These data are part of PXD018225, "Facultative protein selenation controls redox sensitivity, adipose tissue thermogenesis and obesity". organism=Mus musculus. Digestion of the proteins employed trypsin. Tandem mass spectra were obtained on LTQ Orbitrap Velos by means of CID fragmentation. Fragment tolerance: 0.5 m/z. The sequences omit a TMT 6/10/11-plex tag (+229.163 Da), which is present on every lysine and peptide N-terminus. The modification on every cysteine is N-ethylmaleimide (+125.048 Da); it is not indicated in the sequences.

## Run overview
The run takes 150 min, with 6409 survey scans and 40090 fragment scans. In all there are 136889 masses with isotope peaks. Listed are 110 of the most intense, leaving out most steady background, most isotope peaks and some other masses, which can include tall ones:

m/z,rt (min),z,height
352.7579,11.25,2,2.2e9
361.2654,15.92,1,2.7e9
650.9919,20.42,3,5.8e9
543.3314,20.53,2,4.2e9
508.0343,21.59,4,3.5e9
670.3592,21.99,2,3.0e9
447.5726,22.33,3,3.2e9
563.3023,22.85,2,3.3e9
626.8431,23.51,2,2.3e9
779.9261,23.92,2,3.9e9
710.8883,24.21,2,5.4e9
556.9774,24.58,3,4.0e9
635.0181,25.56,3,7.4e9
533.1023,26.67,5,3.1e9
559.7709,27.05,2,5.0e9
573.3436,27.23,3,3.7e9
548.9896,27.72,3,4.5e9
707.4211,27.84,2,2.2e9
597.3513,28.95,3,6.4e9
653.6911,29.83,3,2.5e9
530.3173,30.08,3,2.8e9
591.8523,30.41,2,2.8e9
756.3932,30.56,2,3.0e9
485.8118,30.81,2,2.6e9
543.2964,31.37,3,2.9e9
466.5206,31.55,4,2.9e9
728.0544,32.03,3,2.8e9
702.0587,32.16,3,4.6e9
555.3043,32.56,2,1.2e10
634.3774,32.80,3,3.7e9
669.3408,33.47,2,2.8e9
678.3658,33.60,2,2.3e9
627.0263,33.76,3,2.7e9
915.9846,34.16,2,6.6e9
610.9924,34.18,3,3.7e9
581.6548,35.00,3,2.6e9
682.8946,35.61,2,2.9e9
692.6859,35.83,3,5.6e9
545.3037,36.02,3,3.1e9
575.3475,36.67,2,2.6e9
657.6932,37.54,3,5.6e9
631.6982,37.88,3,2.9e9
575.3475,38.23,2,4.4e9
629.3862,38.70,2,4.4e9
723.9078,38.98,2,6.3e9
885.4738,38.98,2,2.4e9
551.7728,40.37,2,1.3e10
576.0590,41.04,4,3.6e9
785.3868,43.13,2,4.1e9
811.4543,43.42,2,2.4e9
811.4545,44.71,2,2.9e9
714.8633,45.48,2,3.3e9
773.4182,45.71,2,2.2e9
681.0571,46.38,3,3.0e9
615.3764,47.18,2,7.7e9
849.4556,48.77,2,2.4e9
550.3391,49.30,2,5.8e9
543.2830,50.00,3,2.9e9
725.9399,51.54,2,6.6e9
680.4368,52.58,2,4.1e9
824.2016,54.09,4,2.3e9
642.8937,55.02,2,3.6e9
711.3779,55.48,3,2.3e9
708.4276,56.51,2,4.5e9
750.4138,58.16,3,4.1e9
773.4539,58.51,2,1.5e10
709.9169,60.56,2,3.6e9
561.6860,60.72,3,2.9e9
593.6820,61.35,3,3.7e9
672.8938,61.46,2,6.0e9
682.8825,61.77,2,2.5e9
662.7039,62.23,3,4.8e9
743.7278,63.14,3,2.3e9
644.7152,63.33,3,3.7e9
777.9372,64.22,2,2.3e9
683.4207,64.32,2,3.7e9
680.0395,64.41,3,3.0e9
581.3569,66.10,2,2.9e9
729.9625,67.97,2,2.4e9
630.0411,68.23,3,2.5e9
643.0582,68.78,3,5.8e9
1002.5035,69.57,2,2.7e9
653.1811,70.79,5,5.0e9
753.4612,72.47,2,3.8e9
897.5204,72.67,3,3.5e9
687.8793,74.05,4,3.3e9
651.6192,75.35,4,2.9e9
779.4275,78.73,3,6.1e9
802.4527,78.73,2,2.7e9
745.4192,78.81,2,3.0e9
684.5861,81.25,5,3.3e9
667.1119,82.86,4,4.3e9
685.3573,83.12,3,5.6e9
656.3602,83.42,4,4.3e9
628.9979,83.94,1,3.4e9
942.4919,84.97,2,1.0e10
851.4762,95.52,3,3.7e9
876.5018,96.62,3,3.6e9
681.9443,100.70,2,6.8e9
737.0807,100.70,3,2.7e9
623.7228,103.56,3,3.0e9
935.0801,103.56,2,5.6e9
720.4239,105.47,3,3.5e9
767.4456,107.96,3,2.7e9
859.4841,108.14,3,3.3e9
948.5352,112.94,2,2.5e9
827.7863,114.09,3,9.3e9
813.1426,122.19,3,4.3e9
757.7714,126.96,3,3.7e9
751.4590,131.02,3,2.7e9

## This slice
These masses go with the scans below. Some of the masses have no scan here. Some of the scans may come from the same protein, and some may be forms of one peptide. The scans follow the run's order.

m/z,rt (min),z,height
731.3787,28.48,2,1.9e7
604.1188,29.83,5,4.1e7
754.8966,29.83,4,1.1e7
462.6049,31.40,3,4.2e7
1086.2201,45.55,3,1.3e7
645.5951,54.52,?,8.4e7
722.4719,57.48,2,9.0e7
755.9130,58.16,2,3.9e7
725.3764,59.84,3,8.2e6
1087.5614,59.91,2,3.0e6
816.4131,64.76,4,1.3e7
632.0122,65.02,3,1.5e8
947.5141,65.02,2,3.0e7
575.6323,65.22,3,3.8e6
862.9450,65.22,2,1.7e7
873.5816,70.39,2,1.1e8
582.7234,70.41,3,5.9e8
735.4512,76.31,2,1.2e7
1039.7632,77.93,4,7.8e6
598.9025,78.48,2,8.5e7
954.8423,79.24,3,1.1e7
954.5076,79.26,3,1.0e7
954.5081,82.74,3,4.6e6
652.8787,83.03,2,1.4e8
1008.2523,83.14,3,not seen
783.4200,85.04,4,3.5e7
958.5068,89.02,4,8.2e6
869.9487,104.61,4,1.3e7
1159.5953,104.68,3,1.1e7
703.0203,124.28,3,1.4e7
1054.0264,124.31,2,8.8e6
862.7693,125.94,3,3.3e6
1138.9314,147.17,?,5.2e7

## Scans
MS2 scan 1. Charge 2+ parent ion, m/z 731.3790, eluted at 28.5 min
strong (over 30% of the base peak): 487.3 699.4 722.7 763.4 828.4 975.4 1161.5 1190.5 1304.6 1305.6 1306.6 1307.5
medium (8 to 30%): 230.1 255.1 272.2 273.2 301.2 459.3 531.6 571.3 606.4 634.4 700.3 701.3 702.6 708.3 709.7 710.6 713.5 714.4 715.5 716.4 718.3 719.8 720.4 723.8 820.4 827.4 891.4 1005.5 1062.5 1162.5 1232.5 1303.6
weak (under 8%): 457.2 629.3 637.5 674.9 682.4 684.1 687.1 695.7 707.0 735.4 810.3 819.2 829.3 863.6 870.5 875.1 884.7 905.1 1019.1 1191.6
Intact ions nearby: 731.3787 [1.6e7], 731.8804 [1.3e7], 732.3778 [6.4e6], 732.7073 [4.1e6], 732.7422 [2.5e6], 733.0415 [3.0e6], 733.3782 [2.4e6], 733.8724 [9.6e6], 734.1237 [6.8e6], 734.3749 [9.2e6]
Annotated peaks: 272.2 = y2 +PR; 457.2 = y4 +GQ; 571.3 = y5 +N; 699.4 = y7 +GA; 828.4 = y8 +E; 975.4 = y9 +F; 1161.5 = y10 +W; 301.2 = b1 +A; 487.3 = b2 +W; 634.4 = b3 +F; 763.4 = b4 +E; 820.4 = b5 +G; 891.4 = b6 +A; 1005.5 = b7 +N; 1062.5 = b8 +G; 1190.5 = b9 +Q; 255.1 = y2-17; 682.4 = y7-17; 810.3 = y8-18; 273.2 = a1; 459.3 = a2; 606.4 = a3; 735.4 = a4; 722.7 = precursor-18^2+; 700.3 = y7 M+1; 829.3 = y8 M+1; 1162.5 = y10 M+1; 1191.6 = b9 M+1
Assignment: AWFEGANGQPR, almost certain
Source protein: Coronin-7 (Coro7, Q9D2V7)

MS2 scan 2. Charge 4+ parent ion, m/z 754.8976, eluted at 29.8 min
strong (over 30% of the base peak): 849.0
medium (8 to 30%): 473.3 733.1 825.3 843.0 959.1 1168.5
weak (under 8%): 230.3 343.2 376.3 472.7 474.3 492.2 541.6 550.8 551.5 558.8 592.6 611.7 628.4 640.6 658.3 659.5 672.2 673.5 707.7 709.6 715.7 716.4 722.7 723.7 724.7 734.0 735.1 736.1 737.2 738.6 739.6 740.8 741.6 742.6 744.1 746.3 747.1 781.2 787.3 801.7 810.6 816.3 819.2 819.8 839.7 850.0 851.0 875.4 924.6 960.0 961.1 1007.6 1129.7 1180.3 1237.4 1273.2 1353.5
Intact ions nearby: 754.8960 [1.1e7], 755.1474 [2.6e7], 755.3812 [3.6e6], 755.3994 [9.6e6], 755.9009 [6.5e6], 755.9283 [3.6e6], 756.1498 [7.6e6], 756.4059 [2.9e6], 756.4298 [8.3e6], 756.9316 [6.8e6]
Annotated peaks: 376.3 = y1 +K; 473.3 = y2 +P; 658.3 = y4 +NA; 839.7 = b6; 733.1 = b12^2+; 959.1 = b16^2+; 1007.6 = b17^2+ +P; 1129.7 = b19^2+ +PF; 1180.3 = b20^2+ +T; 825.3 = b21^3+ +N; 849.0 = b22^3+ +A; 843.0 = b22-18^3+; 474.3 = y2 M+1
Assignment: NSVHGDGDQLVIHGEEPPFTNAPK, almost certain
Source protein: Tissue factor (F3, P20352)

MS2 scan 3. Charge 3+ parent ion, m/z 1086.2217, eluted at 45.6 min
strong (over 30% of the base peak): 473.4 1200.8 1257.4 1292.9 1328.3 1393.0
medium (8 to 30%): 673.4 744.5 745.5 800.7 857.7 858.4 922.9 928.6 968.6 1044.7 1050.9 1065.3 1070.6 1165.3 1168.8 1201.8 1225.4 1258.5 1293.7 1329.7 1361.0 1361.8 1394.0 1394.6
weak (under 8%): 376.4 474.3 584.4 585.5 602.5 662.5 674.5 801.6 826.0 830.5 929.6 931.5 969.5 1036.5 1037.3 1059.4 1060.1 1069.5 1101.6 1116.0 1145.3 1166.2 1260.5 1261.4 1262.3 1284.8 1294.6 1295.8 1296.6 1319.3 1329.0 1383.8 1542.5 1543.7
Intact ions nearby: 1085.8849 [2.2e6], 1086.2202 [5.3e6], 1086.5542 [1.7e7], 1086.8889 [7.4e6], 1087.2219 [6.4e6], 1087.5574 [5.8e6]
Annotated peaks: 376.4 = y1 +K; 473.4 = y2 +P; 602.5 = y3 +E; 673.4 = y4 +A; 744.5 = y5 +A; 857.7 = y6 +L; 928.6 = y7 +A; 968.6 = b6; 662.5 = b9^2+ +PEE; 922.9 = b13^2+; 1036.5 = b14^2+ +C; 1165.3 = b16^2+ +EQ; 1200.8 = b17^2+ +A; 1257.4 = b18^2+ +L; 1292.9 = b19^2+ +A; 1328.3 = b20^2+ +A; 1393.0 = b21^2+ +E; 584.4 = y3-18; 1319.3 = b20-18^2+; 1383.8 = b21-18^2+; 1295.8 = a9; 800.7 = b11^2+ or b4; 474.3 = y2 M+1; 674.5 = y4 M+1; 745.5 = y5 M+1; 929.6 = y7 M+1; 969.5 = b6 M+1
Assignment: KAAAPAPEEEM(ox)DECEQALAAEPK, almost certain
Source protein: Elongation factor 1-gamma (Eef1g, Q9D8N0)

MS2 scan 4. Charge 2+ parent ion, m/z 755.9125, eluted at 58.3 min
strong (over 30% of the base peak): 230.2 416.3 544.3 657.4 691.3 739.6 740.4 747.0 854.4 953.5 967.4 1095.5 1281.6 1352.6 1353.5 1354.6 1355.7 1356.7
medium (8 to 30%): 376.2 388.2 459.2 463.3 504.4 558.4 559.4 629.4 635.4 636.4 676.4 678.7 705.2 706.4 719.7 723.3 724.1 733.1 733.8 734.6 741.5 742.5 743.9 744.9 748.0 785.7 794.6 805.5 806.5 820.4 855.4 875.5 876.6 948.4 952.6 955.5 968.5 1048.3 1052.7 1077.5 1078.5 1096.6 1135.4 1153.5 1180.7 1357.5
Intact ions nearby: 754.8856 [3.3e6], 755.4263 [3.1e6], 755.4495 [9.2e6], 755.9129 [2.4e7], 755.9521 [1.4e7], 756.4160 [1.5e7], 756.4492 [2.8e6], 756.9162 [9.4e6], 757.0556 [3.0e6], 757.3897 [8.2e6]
Annotated peaks: 376.2 = y1 +K; 463.3 = y2 +S; 691.3 = y3 +C; 854.4 = y4 +Y; 967.4 = y5 +I; 1095.5 = y6 +Q; 416.3 = b1 +W; 544.3 = b2 +Q; 657.4 = b3 +I; 820.4 = b4 +Y; 1048.3 = b5 +C; 1135.4 = b6 +S; 1077.5 = y6-18; 1078.5 = y6-17; 388.2 = a1; 629.4 = a3; 747.0 = precursor-18^2+; 855.4 = y4 M+1; 968.5 = y5 M+1; 1096.6 = y6 M+1
Assignment: WQIYCSK, almost certain
Source protein: Disheveled-associated activator of morphogenesis 1 (Daam1, Q8BPM0) (or a close relative)

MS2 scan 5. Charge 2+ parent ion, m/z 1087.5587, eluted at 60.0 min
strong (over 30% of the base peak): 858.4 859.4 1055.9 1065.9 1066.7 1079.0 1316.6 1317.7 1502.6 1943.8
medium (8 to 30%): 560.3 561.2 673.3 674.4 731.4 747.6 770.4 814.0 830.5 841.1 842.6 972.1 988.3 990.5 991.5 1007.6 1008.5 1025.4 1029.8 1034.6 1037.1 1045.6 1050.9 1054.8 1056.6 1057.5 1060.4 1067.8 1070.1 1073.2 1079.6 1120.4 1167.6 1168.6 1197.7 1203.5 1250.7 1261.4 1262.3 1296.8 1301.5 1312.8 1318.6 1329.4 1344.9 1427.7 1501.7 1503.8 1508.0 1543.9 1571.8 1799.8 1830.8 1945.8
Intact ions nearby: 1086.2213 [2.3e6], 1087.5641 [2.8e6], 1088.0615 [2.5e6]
Annotated peaks: 1007.6 = y8; 1120.4 = y9 +I; 1316.6 = y11 +PV; 1501.7 = y13 +GQ; 560.3 = b3 +DTN; 673.3 = b4 +L; 858.4 = b6 +GQ; 1167.6 = b9 +PVI; 1427.7 = y12-17; 830.5 = a6; 1079.0 = precursor-18^2+
Assignment: DTNLGQPVIQQFEQDGR, highly likely
Source protein: Tissue factor (F3, P20352)

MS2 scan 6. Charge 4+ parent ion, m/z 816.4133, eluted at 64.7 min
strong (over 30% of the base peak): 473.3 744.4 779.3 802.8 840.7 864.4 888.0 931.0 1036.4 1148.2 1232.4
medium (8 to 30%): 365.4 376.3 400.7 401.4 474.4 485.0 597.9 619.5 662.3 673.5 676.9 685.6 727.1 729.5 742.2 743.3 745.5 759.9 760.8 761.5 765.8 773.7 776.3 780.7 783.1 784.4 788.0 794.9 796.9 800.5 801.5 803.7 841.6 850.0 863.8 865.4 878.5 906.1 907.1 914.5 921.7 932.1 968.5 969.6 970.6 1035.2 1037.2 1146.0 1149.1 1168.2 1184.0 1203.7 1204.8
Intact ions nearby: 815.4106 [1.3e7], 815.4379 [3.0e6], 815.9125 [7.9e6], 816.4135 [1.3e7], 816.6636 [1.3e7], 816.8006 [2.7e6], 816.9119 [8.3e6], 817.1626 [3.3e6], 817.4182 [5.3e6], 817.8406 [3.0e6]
Against scan 3, this peptide measures about 5.98 Da heavier. Shared peaks include that scan's b6, y1, y2, y4 and y5. Shifted by that mass, divided by the ion's charge: scan 3's b16^2+ to 1168.2, b17^2+ to 1203.7.
Annotated peaks: 376.3 = y1 +K; 473.3 = y2 +P; 673.5 = y4 +AE; 744.4 = y5 +A; 783.1 = y11^2+; 840.7 = y12^2+ +D; 1035.2 = y15^2+ +EEM; 1148.2 = y17^2+ +PE; 1232.4 = y19^2+ +PA; 729.5 = b3 +KAA; 365.4 = b3^2+; 800.5 = b4 +A; 968.5 = b6 +PA; 485.0 = b6^2+; 597.9 = b8^2+ +PE; 727.1 = b10^2+ +EE; 850.0 = b12^2+ +MD; 914.5 = b13^2+ +E; 1168.2 = b16^2+ +CE(na)Q; 1203.7 = b17^2+ +A; 474.4 = y2 M+1; 745.5 = y5 M+1; 801.5 = b4 M+1; 969.6 = b6 M+1
Assignment: KAAAPAPEEEMDECEQALAAEPK with a sodium ion in place of a proton (+21.982 Da); the site is not settled, highly likely
Source protein: Elongation factor 1-gamma (Eef1g, Q9D8N0)

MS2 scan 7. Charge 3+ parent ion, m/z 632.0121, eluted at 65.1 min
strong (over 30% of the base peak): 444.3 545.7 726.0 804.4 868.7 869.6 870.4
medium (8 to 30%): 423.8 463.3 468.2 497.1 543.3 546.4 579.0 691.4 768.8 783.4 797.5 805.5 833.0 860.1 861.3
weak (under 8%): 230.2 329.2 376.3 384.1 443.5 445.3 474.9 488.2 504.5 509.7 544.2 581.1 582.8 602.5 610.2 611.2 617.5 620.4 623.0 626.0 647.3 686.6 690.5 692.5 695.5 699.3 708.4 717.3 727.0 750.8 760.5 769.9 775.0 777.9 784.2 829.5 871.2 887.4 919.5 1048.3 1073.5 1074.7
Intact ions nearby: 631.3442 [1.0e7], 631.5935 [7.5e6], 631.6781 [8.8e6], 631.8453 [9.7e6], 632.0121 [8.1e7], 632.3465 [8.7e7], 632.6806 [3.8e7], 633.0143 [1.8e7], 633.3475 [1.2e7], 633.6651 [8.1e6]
Annotated peaks: 376.3 = y1 +K; 463.3 = y2 +S; 691.4 = y3 +C; 804.4 = y4 +L; 919.5 = y5 +D; 726.0 = y9^2+; 783.4 = y10^2+ +D; 329.2 = b1 +V; 444.3 = b2 +D; 543.3 = b3 +V; 690.5 = b4 +F; 423.8 = b5^2+ +R; 545.7 = b7^2+ +ED; 602.5 = b8^2+ +L; 829.5 = b5-17; 692.5 = y3 M+1; 805.5 = y4 M+1
Assignment: VDVFREDLCSK, almost certain
Source protein: Proteasome activator complex subunit 1 (Psme1, P97371)

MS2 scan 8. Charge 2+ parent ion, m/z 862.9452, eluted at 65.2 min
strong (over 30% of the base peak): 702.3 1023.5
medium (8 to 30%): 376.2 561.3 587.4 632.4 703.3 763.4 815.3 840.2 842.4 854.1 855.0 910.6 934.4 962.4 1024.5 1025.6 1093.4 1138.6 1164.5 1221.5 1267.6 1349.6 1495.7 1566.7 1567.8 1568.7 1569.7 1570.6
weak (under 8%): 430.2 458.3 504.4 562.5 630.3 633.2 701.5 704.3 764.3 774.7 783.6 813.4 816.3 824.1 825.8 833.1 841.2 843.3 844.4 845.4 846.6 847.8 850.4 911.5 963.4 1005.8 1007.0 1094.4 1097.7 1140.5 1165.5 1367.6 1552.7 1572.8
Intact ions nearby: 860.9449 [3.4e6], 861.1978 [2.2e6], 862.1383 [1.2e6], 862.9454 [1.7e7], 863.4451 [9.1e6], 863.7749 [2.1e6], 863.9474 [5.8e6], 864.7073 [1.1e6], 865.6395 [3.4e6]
Annotated peaks: 376.2 = y1 +K; 504.4 = y2 +Q; 561.3 = y3 +G; 632.4 = y4 +A; 763.4 = y5 +M; 910.6 = y6 +F; 1023.5 = y7 +L; 1138.6 = y8 +D; 1267.6 = y9 +E; 458.3 = b1 +C; 587.4 = b2 +E; 702.3 = b3 +D; 815.3 = b4 +L; 962.4 = b5 +F; 1093.4 = b6 +M; 1164.5 = b7 +A; 1221.5 = b8 +G; 1349.6 = b9 +Q; 430.2 = a1; 934.4 = a5; 854.1 = precursor-18^2+; 562.5 = y3 M+1; 633.2 = y4 M+1; 703.3 = b3 M+1; 764.3 = y5 M+1; 816.3 = b4 M+1; 911.5 = y6 M+1; 963.4 = b5 M+1; 1024.5 = y7 M+1; 1094.4 = b6 M+1; 1165.5 = b7 M+1
Assignment: CEDLFMAGQK, almost certain
Source protein: Inactive tyrosine-protein kinase PEAK1 (Peak1, Q69Z38)

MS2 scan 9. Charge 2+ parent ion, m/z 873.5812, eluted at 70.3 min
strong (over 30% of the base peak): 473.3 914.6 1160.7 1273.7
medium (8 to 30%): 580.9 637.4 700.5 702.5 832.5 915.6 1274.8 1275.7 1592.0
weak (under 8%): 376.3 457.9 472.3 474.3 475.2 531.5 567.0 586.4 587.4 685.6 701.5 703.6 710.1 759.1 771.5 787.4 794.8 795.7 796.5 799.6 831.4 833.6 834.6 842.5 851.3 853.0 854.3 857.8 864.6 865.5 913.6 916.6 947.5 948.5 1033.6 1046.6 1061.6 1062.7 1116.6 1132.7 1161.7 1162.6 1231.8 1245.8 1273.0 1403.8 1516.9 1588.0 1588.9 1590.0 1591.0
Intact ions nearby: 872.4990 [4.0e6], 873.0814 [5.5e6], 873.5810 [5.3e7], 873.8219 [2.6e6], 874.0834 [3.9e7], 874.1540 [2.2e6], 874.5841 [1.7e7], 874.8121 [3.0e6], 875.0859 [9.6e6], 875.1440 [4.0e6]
Annotated peaks: 376.3 = y1 +K; 473.3 = y2 +P; 586.4 = y3 +I; 685.6 = y4 +V; 832.5 = y5 +F; 947.5 = y6 +D; 1046.6 = y7 +V; 1403.8 = y8 +K; 702.5 = y8^2+; 700.5 = b2 +IK; 799.6 = b3 +V; 914.6 = b4 +D; 1061.6 = b5 +F; 1160.7 = b6 +V; 580.9 = b6^2+; 1273.7 = b7 +I; 637.4 = b7^2+; 1132.7 = a6; 1245.8 = a7; 864.6 = precursor-18^2+; 587.4 = y3 M+1; 701.5 = b2 M+1; 833.6 = y5 M+1; 915.6 = b4 M+1; 948.5 = y6 M+1; 1062.7 = b5 M+1; 1161.7 = b6 M+1; 1274.8 = b7 M+1
Assignment: IKVDFVIPK, almost certain
Source protein: Cold shock domain-containing protein E1 (Csde1, Q91W50)

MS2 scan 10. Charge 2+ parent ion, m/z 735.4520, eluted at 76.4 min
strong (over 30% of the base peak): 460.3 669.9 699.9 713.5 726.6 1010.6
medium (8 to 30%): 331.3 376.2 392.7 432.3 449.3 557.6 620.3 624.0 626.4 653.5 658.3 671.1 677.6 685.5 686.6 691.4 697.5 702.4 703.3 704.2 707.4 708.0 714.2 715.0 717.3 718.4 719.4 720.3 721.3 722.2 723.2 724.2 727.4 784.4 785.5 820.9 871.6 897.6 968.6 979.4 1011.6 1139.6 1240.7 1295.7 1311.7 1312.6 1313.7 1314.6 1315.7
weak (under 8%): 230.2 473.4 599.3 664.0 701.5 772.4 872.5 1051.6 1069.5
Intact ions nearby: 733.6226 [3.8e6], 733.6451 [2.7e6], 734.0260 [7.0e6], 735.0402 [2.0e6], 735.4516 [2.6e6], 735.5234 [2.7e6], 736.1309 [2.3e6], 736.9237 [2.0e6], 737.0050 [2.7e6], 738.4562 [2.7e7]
Annotated peaks: 785.5 = y7; 1010.6 = y9 +PQ; 1139.6 = y10 +E; 331.3 = b1 +T; 460.3 = b2 +E; 784.4 = b5 +PQV; 897.6 = b6 +L; 968.6 = b7 +A; 1069.5 = b8 +T; 1295.7 = b10 +LL; 1051.6 = b8-18; 432.3 = a2; 726.6 = precursor-18^2+; 1011.6 = y9 M+1
Assignment: TEPQVLATLLR, almost certain
Source protein: Importin-4 (Ipo4, Q8VI75)

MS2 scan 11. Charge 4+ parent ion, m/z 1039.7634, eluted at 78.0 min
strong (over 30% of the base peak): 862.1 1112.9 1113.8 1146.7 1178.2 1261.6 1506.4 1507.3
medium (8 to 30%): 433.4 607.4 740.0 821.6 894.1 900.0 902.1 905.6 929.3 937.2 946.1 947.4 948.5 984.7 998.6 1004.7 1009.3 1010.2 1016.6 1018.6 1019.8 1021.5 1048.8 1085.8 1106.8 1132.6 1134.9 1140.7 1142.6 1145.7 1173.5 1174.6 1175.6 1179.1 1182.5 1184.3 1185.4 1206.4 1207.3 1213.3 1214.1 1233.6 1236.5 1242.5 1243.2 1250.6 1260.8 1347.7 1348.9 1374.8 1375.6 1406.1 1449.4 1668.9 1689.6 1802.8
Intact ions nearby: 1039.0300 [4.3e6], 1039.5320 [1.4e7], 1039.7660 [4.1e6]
Annotated peaks: 433.4 = y2 +GK; 607.4 = y4 +SS; 821.6 = y6 +TL; 1048.8 = y8 +NL; 1260.8 = y10 +DP; 1347.7 = y11 +S; 1802.8 = y15; 902.1 = y15^2+; 740.0 = b9^2+; 862.1 = b11^2+ +ML; 905.6 = b12^2+ +S; 984.7 = b14^2+ +GT; 1206.4 = b19^2+; 1348.9 = b21^2+ +CG; 1506.4 = b24^2+ +LSD; 1145.7 = y9 or y20^2+
Assignment: STSENKEEDMLSGTEADAGCGLSDPNLTLSSGK, almost certain
Source protein: Leucine-rich repeat-containing protein 47 (Lrrc47, Q505F5)

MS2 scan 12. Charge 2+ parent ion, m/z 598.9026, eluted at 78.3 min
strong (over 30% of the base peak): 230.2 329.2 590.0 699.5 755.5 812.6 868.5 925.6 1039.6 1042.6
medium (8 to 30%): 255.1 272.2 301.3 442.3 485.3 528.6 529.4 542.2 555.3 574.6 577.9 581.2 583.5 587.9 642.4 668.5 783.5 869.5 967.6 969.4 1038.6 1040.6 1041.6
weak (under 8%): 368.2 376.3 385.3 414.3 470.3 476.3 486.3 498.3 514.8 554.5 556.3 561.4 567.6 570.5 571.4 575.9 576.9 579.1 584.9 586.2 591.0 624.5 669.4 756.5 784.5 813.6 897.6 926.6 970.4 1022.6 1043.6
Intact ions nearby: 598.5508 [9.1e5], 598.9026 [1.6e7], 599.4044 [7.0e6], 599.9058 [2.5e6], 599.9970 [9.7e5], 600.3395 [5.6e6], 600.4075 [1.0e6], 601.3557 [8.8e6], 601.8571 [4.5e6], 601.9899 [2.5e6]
Annotated peaks: 272.2 = y2 +PR; 385.3 = y3 +L; 498.3 = y4 +L; 555.3 = y5 +G; 668.5 = y6 +L; 755.5 = y7 +S; 868.5 = y8 +I; 329.2 = b1 +V; 442.3 = b2 +I; 529.4 = b3 +S; 642.4 = b4 +L; 699.5 = b5 +G; 812.6 = b6 +L; 925.6 = b7 +L; 1022.6 = b8 +P; 255.1 = y2-17; 368.2 = y3-17; 624.5 = b4-18; 301.3 = a1; 414.3 = a2; 897.6 = a7; 590.0 = precursor-18^2+; 556.3 = y5 M+1; 756.5 = y7 M+1; 813.6 = b6 M+1; 869.5 = y8 M+1; 926.6 = b7 M+1
Assignment: VISLGLLPR, almost certain
Source protein: Dihydroorotate dehydrogenase (quinone), mitochondrial (Dhodh, O35435)

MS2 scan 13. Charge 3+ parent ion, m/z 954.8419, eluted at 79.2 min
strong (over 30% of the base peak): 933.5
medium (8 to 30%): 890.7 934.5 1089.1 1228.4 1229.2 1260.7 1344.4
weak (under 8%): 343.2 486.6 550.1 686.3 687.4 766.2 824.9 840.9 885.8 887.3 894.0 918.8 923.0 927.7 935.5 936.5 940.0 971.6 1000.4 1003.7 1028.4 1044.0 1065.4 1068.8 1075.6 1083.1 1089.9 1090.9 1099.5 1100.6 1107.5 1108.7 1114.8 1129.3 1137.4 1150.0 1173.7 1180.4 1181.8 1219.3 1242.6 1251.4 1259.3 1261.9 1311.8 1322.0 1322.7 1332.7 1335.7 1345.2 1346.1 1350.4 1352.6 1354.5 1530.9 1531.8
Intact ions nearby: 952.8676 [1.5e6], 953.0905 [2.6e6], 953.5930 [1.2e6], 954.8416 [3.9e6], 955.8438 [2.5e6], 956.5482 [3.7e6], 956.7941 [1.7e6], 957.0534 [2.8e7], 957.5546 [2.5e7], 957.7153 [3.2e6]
Annotated peaks: 971.6 = y6; 1173.7 = y8 +SD; 1530.9 = y11 +PFL; 766.2 = y11^2+; 894.0 = y13^2+ +QQ; 1089.1 = y16^2+ +IM(ox)E; 343.2 = b1 +I; 686.3 = b4 +PMD; 1075.6 = b7 +IM(ox)E; 1181.8 = b16^2+; 1344.4 = b19^2+ +PLD; 687.4 = b4 M+1; 1531.8 = y11 M+1
Assignment: IPMDIM(ox)EQQPFLSDNKPLDR selected as M+1, about even
Source protein: Electrogenic sodium bicarbonate cotransporter 1 (Slc4a4, O88343), if the peptide is right

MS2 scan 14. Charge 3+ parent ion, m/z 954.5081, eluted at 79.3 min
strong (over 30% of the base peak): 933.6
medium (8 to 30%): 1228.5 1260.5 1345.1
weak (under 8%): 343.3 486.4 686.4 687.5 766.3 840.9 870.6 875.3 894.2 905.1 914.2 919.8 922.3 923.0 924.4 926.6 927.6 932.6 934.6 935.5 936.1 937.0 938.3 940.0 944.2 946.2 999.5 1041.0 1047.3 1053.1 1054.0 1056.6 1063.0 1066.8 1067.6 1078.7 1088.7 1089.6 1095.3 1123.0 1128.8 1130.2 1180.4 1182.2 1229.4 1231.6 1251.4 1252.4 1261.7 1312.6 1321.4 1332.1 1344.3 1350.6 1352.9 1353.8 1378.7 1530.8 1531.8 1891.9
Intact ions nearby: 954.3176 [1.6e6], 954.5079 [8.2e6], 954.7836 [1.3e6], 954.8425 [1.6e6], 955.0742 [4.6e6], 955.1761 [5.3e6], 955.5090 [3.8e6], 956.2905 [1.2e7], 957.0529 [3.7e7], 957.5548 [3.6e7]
Annotated peaks: 486.4 = y6^2+; 1530.8 = y11; 894.2 = y13^2+ +QQ; 1088.7 = y16^2+ +IM(ox)E; 1260.5 = y19^2+ +PMD; 343.3 = b1 +I; 686.4 = b4 +PMD; 1344.3 = b19^2+; 937.0 = b14-18^2+; 1531.8 = y11 M+1
Assignment: IPMDIM(ox)EQQPFLSDNKPLDR, highly likely
Source protein: Electrogenic sodium bicarbonate cotransporter 1 (Slc4a4, O88343)

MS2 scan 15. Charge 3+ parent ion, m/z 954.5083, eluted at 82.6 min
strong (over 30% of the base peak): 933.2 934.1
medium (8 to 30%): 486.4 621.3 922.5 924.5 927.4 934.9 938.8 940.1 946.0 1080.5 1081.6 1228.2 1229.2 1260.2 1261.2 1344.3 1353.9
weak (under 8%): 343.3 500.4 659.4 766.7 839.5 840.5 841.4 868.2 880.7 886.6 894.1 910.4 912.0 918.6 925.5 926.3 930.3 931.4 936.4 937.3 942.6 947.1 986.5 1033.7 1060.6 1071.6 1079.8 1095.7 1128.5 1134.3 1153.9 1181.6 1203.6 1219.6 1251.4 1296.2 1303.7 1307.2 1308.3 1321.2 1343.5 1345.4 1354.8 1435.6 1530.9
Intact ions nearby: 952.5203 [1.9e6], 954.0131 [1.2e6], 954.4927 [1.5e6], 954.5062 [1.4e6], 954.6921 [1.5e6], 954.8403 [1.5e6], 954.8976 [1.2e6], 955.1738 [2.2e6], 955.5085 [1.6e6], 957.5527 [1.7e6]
The same precursor as scan 14, but 3 min later. A modification may sit on another residue here, which would move the fragments between the two sites. Recurring here: that scan's b1, b19^2+, y6^2+, y11, y13^2+ and y19^2+.
Annotated peaks: 500.4 = y4; 486.4 = y6^2+ +NK; 1530.9 = y11; 894.1 = y13^2+ +QQ; 1080.5 = y16^2+ +IME; 1260.2 = y19^2+ +PM(ox)D; 343.3 = b1 +I; 1203.6 = b8; 946.0 = b14^2+; 1181.6 = b16^2+ +NK; 1344.3 = b19^2+ +PLD; 839.5 = y5-18
Assignment: IPM(ox)DIMEQQPFLSDNKPLDR, more likely than not; alternatively IPMDIM(ox)EQQPFLSDNKPLDR, less likely
Too few site-determining ions to place the modification firmly.
Source protein: Electrogenic sodium bicarbonate cotransporter 1 (Slc4a4, O88343)

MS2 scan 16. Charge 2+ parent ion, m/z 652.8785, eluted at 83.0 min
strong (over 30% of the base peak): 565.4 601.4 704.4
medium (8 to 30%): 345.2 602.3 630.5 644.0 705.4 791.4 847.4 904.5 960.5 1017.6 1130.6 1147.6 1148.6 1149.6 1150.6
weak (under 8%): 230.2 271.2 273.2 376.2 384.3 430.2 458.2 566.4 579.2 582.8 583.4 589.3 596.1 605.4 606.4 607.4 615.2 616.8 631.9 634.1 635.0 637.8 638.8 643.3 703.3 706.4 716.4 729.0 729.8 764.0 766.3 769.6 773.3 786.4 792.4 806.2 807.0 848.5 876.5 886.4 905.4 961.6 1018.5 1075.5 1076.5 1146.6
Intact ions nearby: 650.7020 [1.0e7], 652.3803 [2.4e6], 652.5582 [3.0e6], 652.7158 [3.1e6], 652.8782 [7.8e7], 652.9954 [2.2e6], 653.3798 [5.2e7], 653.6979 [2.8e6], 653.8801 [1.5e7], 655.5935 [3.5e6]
Annotated peaks: 601.4 = y5; 716.4 = y6 +D; 847.4 = y7 +M; 960.5 = y8 +I; 345.2 = b1 +D; 458.2 = b2 +I; 589.3 = b3 +M; 704.4 = b4 +D; 791.4 = b5 +S; 904.5 = b6 +L; 1017.6 = b7 +I; 1130.6 = b8 +L; 271.2 = y2-17; 384.3 = y3-17; 583.4 = y5-18; 773.3 = b5-18; 886.4 = b6-18; 430.2 = a2; 876.5 = a6; 644.0 = precursor-18^2+; 602.3 = y5 M+1; 705.4 = b4 M+1; 792.4 = b5 M+1; 848.5 = y7 M+1; 905.4 = b6 M+1; 961.6 = y8 M+1; 1018.5 = b7 M+1
Assignment: DIMDSLILR, almost certain
Source protein: Leucine-rich repeat-containing protein 47 (Lrrc47, Q505F5)

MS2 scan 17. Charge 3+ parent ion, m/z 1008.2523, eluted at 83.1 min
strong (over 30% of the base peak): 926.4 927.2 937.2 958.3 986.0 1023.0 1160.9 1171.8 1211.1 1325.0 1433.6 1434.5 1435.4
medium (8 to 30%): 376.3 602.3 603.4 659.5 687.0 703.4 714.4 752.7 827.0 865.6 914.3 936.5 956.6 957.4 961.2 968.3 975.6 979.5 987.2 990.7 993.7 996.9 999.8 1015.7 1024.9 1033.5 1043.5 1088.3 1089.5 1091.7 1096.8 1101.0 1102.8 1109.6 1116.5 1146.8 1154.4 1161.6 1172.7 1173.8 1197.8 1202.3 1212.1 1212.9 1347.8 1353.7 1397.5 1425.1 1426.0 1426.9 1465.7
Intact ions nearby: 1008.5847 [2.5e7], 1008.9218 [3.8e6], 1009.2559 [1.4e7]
Annotated peaks: 376.3 = y1 +K; 602.3 = y3 +PE; 703.4 = y4 +T; 979.5 = y6 +FE; 1465.7 = y8 +KE; 926.4 = y11^2+ +SLW; 1033.5 = y13^2+ +VD; 1171.8 = b6; 958.3 = b10^2+; 1023.0 = b11^2+ +E; 1160.9 = b13^2+ +FE; 1211.1 = b14^2+ +T; 1202.3 = b14-18^2+; 1172.7 = b6 M+1
Assignment: KLQEVDSLWKEFETPEK, almost certain
Source protein: Nucleolar protein 58 (Nop58, Q6DFW4)

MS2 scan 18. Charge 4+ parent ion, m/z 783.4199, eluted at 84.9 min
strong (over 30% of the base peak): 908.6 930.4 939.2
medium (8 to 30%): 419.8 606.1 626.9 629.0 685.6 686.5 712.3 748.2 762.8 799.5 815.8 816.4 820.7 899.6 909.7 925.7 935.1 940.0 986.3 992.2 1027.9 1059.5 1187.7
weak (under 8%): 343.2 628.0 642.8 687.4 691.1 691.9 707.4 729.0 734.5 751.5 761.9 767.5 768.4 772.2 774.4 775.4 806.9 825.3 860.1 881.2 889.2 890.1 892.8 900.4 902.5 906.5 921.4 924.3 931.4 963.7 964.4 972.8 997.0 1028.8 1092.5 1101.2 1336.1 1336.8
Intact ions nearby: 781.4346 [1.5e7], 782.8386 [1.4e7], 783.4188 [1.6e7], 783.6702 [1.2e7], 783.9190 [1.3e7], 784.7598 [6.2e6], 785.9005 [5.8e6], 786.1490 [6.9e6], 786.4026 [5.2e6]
Annotated peaks: 629.0 = y8^2+; 860.1 = y12^2+; 908.6 = y13^2+ +P; 606.1 = y13^3+; 972.8 = y14^2+ +Q; 1101.2 = y16^2+ +EQ; 343.2 = b1 +I; 686.5 = b4 +PMD; 799.5 = b5 +I; 1059.5 = b7 +ME; 1187.7 = b8 +Q; 767.5 = y6-18; 768.4 = y6-17; 899.6 = y13-18^2+; 930.4 = y21^3+ or b6; 986.3 = b21^3+ or b15-18^2+; 1027.9 = y15-18^2+ or y15-17^2+; 687.4 = b4 M+1
Assignment: IPMDIMEQQPFLSDNKPLDRER, almost certain
Source protein: Electrogenic sodium bicarbonate cotransporter 1 (Slc4a4, O88343)

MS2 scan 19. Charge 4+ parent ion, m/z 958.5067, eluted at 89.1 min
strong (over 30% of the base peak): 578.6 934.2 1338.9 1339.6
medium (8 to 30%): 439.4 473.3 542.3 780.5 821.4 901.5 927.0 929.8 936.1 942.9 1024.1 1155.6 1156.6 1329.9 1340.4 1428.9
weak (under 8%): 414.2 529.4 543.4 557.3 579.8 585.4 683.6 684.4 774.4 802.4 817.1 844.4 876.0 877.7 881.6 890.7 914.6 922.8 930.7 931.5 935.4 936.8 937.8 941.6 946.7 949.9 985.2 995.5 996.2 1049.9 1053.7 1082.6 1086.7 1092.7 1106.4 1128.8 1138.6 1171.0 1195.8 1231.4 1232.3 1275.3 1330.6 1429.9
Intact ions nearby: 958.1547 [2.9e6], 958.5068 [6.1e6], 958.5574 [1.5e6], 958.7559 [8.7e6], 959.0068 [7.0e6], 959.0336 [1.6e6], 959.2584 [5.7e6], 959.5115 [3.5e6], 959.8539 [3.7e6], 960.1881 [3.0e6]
Annotated peaks: 473.3 = y2 +PK; 683.6 = y4 +PL; 780.5 = y5 +P; 877.7 = y6 +P; 1155.6 = y8 +PT(ph); 578.6 = y8^2+; 817.1 = b12^2+; 1053.7 = b16^2+; 1195.8 = b19^2+ +GLN; 1231.4 = b20^2+ +A; 1338.9 = b22^2+ +SQ; 529.4 = y8-98^2+; 942.9 = y16-98^2+; 1329.9 = b22-18^2+; 1428.9 = b24-98^2+; 439.4 = y6^2+ or b3-18; 934.2 = precursor-98^4+
Assignment: GAVDDAIAFGEKTDQEGLNASQPT(ph)PPPLPK, almost certain
Source protein: Inactive tyrosine-protein kinase PEAK1 (Peak1, Q69Z38)

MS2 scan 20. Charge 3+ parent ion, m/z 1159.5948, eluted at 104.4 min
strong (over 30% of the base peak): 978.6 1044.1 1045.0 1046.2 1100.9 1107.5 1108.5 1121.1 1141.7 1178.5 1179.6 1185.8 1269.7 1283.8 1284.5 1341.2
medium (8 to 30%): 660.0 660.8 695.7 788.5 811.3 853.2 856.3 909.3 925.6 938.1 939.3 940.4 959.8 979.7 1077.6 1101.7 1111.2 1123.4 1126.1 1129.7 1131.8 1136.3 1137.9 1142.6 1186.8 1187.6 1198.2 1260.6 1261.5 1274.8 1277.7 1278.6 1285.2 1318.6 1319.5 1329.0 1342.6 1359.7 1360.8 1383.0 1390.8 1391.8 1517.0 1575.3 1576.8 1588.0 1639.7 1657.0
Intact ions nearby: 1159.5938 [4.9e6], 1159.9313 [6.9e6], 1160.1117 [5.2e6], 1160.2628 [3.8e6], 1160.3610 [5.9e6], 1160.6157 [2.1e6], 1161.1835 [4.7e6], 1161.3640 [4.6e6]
Annotated peaks: 939.3 = y8; 1107.5 = y10 +PA; 1178.5 = y11 +A; 1277.7 = y12 +V; 1390.8 = y13 +L; 1137.9 = y21^2+; 1318.6 = b8; 660.0 = b8^2+; 788.5 = b10^2+ +EQ; 909.3 = b12^2+ +EL; 938.1 = b13^2+ +G; 1044.1 = b15^2+ +PD; 1100.9 = b16^2+ +L; 1185.8 = b18^2+ +VA; 1269.7 = b20^2+ +PA; 1383.0 = b22^2+ +PE; 1588.0 = b26^2+; 1260.6 = b20-18^2+ or y12-17; 940.4 = y8 M+1; 1179.6 = y11 M+1; 1278.6 = y12 M+1; 1319.5 = b8 M+1; 1391.8 = y13 M+1
Assignment: RETVFCLDEQELGPDLVAPAPELPAEQR, highly likely
Source protein: Conserved oligomeric Golgi complex subunit 8 (Cog8, Q9JJA2)

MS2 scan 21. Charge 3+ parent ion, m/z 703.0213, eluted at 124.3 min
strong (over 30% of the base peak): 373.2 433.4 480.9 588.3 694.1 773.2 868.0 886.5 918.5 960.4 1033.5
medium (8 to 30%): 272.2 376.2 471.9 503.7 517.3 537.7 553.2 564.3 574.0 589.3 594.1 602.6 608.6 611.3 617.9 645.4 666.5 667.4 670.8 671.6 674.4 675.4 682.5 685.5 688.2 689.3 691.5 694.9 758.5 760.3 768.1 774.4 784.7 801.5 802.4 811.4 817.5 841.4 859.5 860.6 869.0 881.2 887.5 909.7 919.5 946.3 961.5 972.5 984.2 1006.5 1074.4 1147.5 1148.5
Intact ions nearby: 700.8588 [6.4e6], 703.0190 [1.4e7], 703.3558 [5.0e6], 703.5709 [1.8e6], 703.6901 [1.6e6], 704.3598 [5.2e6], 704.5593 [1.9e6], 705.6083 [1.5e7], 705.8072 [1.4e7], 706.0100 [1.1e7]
Annotated peaks: 272.2 = y2 +PR; 373.2 = y3 +T; 960.4 = y8; 480.9 = y8^2+; 1074.4 = y9 +N; 537.7 = y9^2+; 611.3 = y10^2+ +F; 674.4 = b3 +SCE; 773.2 = b4 +V; 886.5 = b5 +L; 1033.5 = b6 +F; 1147.5 = b7 +N; 811.4 = b11^2+; 868.0 = b12^2+ +I; 918.5 = b13^2+ +T; 774.4 = b4 M+1; 887.5 = b5 M+1; 961.5 = y8 M+1; 1148.5 = b7 M+1
Assignment: SCEVLFNPFDDITPR, almost certain
Source protein: Spliceosome-associated protein CWC27 homolog (Cwc27, Q3TKY6)

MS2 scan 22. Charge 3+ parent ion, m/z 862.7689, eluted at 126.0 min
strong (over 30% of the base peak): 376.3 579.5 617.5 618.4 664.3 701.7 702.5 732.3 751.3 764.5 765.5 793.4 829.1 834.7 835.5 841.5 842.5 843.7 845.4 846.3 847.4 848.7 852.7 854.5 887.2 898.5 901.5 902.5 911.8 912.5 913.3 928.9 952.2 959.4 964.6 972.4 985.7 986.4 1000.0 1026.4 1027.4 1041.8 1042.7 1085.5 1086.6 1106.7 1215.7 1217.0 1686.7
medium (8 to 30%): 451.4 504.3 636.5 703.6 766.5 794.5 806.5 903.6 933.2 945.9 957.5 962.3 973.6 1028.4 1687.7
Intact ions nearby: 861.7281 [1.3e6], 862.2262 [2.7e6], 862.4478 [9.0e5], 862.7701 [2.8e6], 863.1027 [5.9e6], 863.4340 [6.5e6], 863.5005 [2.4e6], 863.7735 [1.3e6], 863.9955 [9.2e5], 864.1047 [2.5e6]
Annotated peaks: 376.3 = y1 +K; 504.3 = y2 +Q; 617.5 = y3 +L; 764.5 = y4 +F; 901.5 = y5 +H; 451.4 = y5^2+; 732.3 = b4; 1026.4 = b6 +MY; 636.5 = b8^2+ +MN; 701.7 = b9^2+ +M; 751.3 = b10^2+ +V; 911.8 = b13^2+ +LAH; 845.4 = b5-18; 985.7 = y14^2+ or b14^2+; 846.3 = b5-18 M+1
Assignment: EEEDMYMNMVLAHFLQK, almost certain
Source protein: TBC1 domain family member 23 (Tbc1d23, A0A2I3BRD1)

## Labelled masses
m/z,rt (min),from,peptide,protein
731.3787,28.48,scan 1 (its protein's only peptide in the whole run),AWFEGANGQPR,Coro7 (rests on one peptide)
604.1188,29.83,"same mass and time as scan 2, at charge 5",NSVHGDGDQLVIHGEEPPFTNAPK,F3
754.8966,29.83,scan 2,NSVHGDGDQLVIHGEEPPFTNAPK,F3
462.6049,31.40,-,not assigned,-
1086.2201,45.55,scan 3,KAAAPAPEEEM(ox)DECEQALAAEPK,Eef1g
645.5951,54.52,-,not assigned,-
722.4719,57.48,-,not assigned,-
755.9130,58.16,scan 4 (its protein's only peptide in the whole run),WQIYCSK,Daam1 (or a close relative) (rests on one peptide)
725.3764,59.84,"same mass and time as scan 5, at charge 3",DTNLGQPVIQQFEQDGR,F3
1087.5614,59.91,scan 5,DTNLGQPVIQQFEQDGR,F3
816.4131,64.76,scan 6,"KAAAPAPEEEMDECEQALAAEPK and a sodium ion in place of a proton (+21.982 Da), position not fixed by the fragments",Eef1g
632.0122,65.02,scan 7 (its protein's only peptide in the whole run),VDVFREDLCSK,Psme1 (rests on one peptide)
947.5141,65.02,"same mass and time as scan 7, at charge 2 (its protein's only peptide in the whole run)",VDVFREDLCSK,Psme1 (rests on one peptide)
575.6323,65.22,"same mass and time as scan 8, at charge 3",CEDLFMAGQK,Peak1
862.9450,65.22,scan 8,CEDLFMAGQK,Peak1
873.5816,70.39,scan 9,IKVDFVIPK,Csde1
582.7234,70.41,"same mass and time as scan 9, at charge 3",IKVDFVIPK,Csde1
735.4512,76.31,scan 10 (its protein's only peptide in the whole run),TEPQVLATLLR,Ipo4 (rests on one peptide)
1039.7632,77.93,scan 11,STSENKEEDMLSGTEADAGCGLSDPNLTLSSGK,Lrrc47
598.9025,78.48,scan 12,VISLGLLPR,Dhodh
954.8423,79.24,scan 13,IPMDIM(ox)EQQPFLSDNKPLDR selected as M+1 (uncertain),"Slc4a4, if the peptide is right"
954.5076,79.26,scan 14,IPMDIM(ox)EQQPFLSDNKPLDR,Slc4a4
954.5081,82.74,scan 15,IPM(ox)DIMEQQPFLSDNKPLDR (site uncertain),Slc4a4
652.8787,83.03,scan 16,DIMDSLILR,Lrrc47
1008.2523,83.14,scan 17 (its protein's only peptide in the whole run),KLQEVDSLWKEFETPEK,Nop58 (rests on one peptide)
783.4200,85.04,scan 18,IPMDIMEQQPFLSDNKPLDRER,Slc4a4
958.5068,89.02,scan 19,GAVDDAIAFGEKTDQEGLNASQPT(ph)PPPLPK,Peak1
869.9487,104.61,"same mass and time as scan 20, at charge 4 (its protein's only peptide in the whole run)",RETVFCLDEQELGPDLVAPAPELPAEQR,Cog8 (rests on one peptide)
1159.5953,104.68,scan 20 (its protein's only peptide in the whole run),RETVFCLDEQELGPDLVAPAPELPAEQR,Cog8 (rests on one peptide)
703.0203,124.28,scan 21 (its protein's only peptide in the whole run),SCEVLFNPFDDITPR,Cwc27 (rests on one peptide)
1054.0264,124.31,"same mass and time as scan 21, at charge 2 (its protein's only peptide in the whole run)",SCEVLFNPFDDITPR,Cwc27 (rests on one peptide)
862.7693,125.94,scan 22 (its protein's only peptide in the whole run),EEEDMYMNMVLAHFLQK,Tbc1d23 (rests on one peptide)
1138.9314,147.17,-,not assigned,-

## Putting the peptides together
- Scans 2 and 5: 2 peptides of Tissue factor (F3, P20352). These scans cover residues 108-131 and 137-153 of its 294 residues.
- Scans 8 and 19: 2 peptides of Inactive tyrosine-protein kinase PEAK1 (Peak1, Q69Z38). These scans cover residues 1118-1147 and 1294-1303 of its 1735 residues.
- Scans 11 and 16: 2 peptides of Leucine-rich repeat-containing protein 47 (Lrrc47, Q505F5). These scans cover residues 493-501 and 508-540 of its 581 residues.
- Scans 14, 15 and 18: 2 peptides of Electrogenic sodium bicarbonate cotransporter 1 (Slc4a4, O88343). These scans cover residues 1047-1068 of its 1079 residues. Scan 13 may belong here too.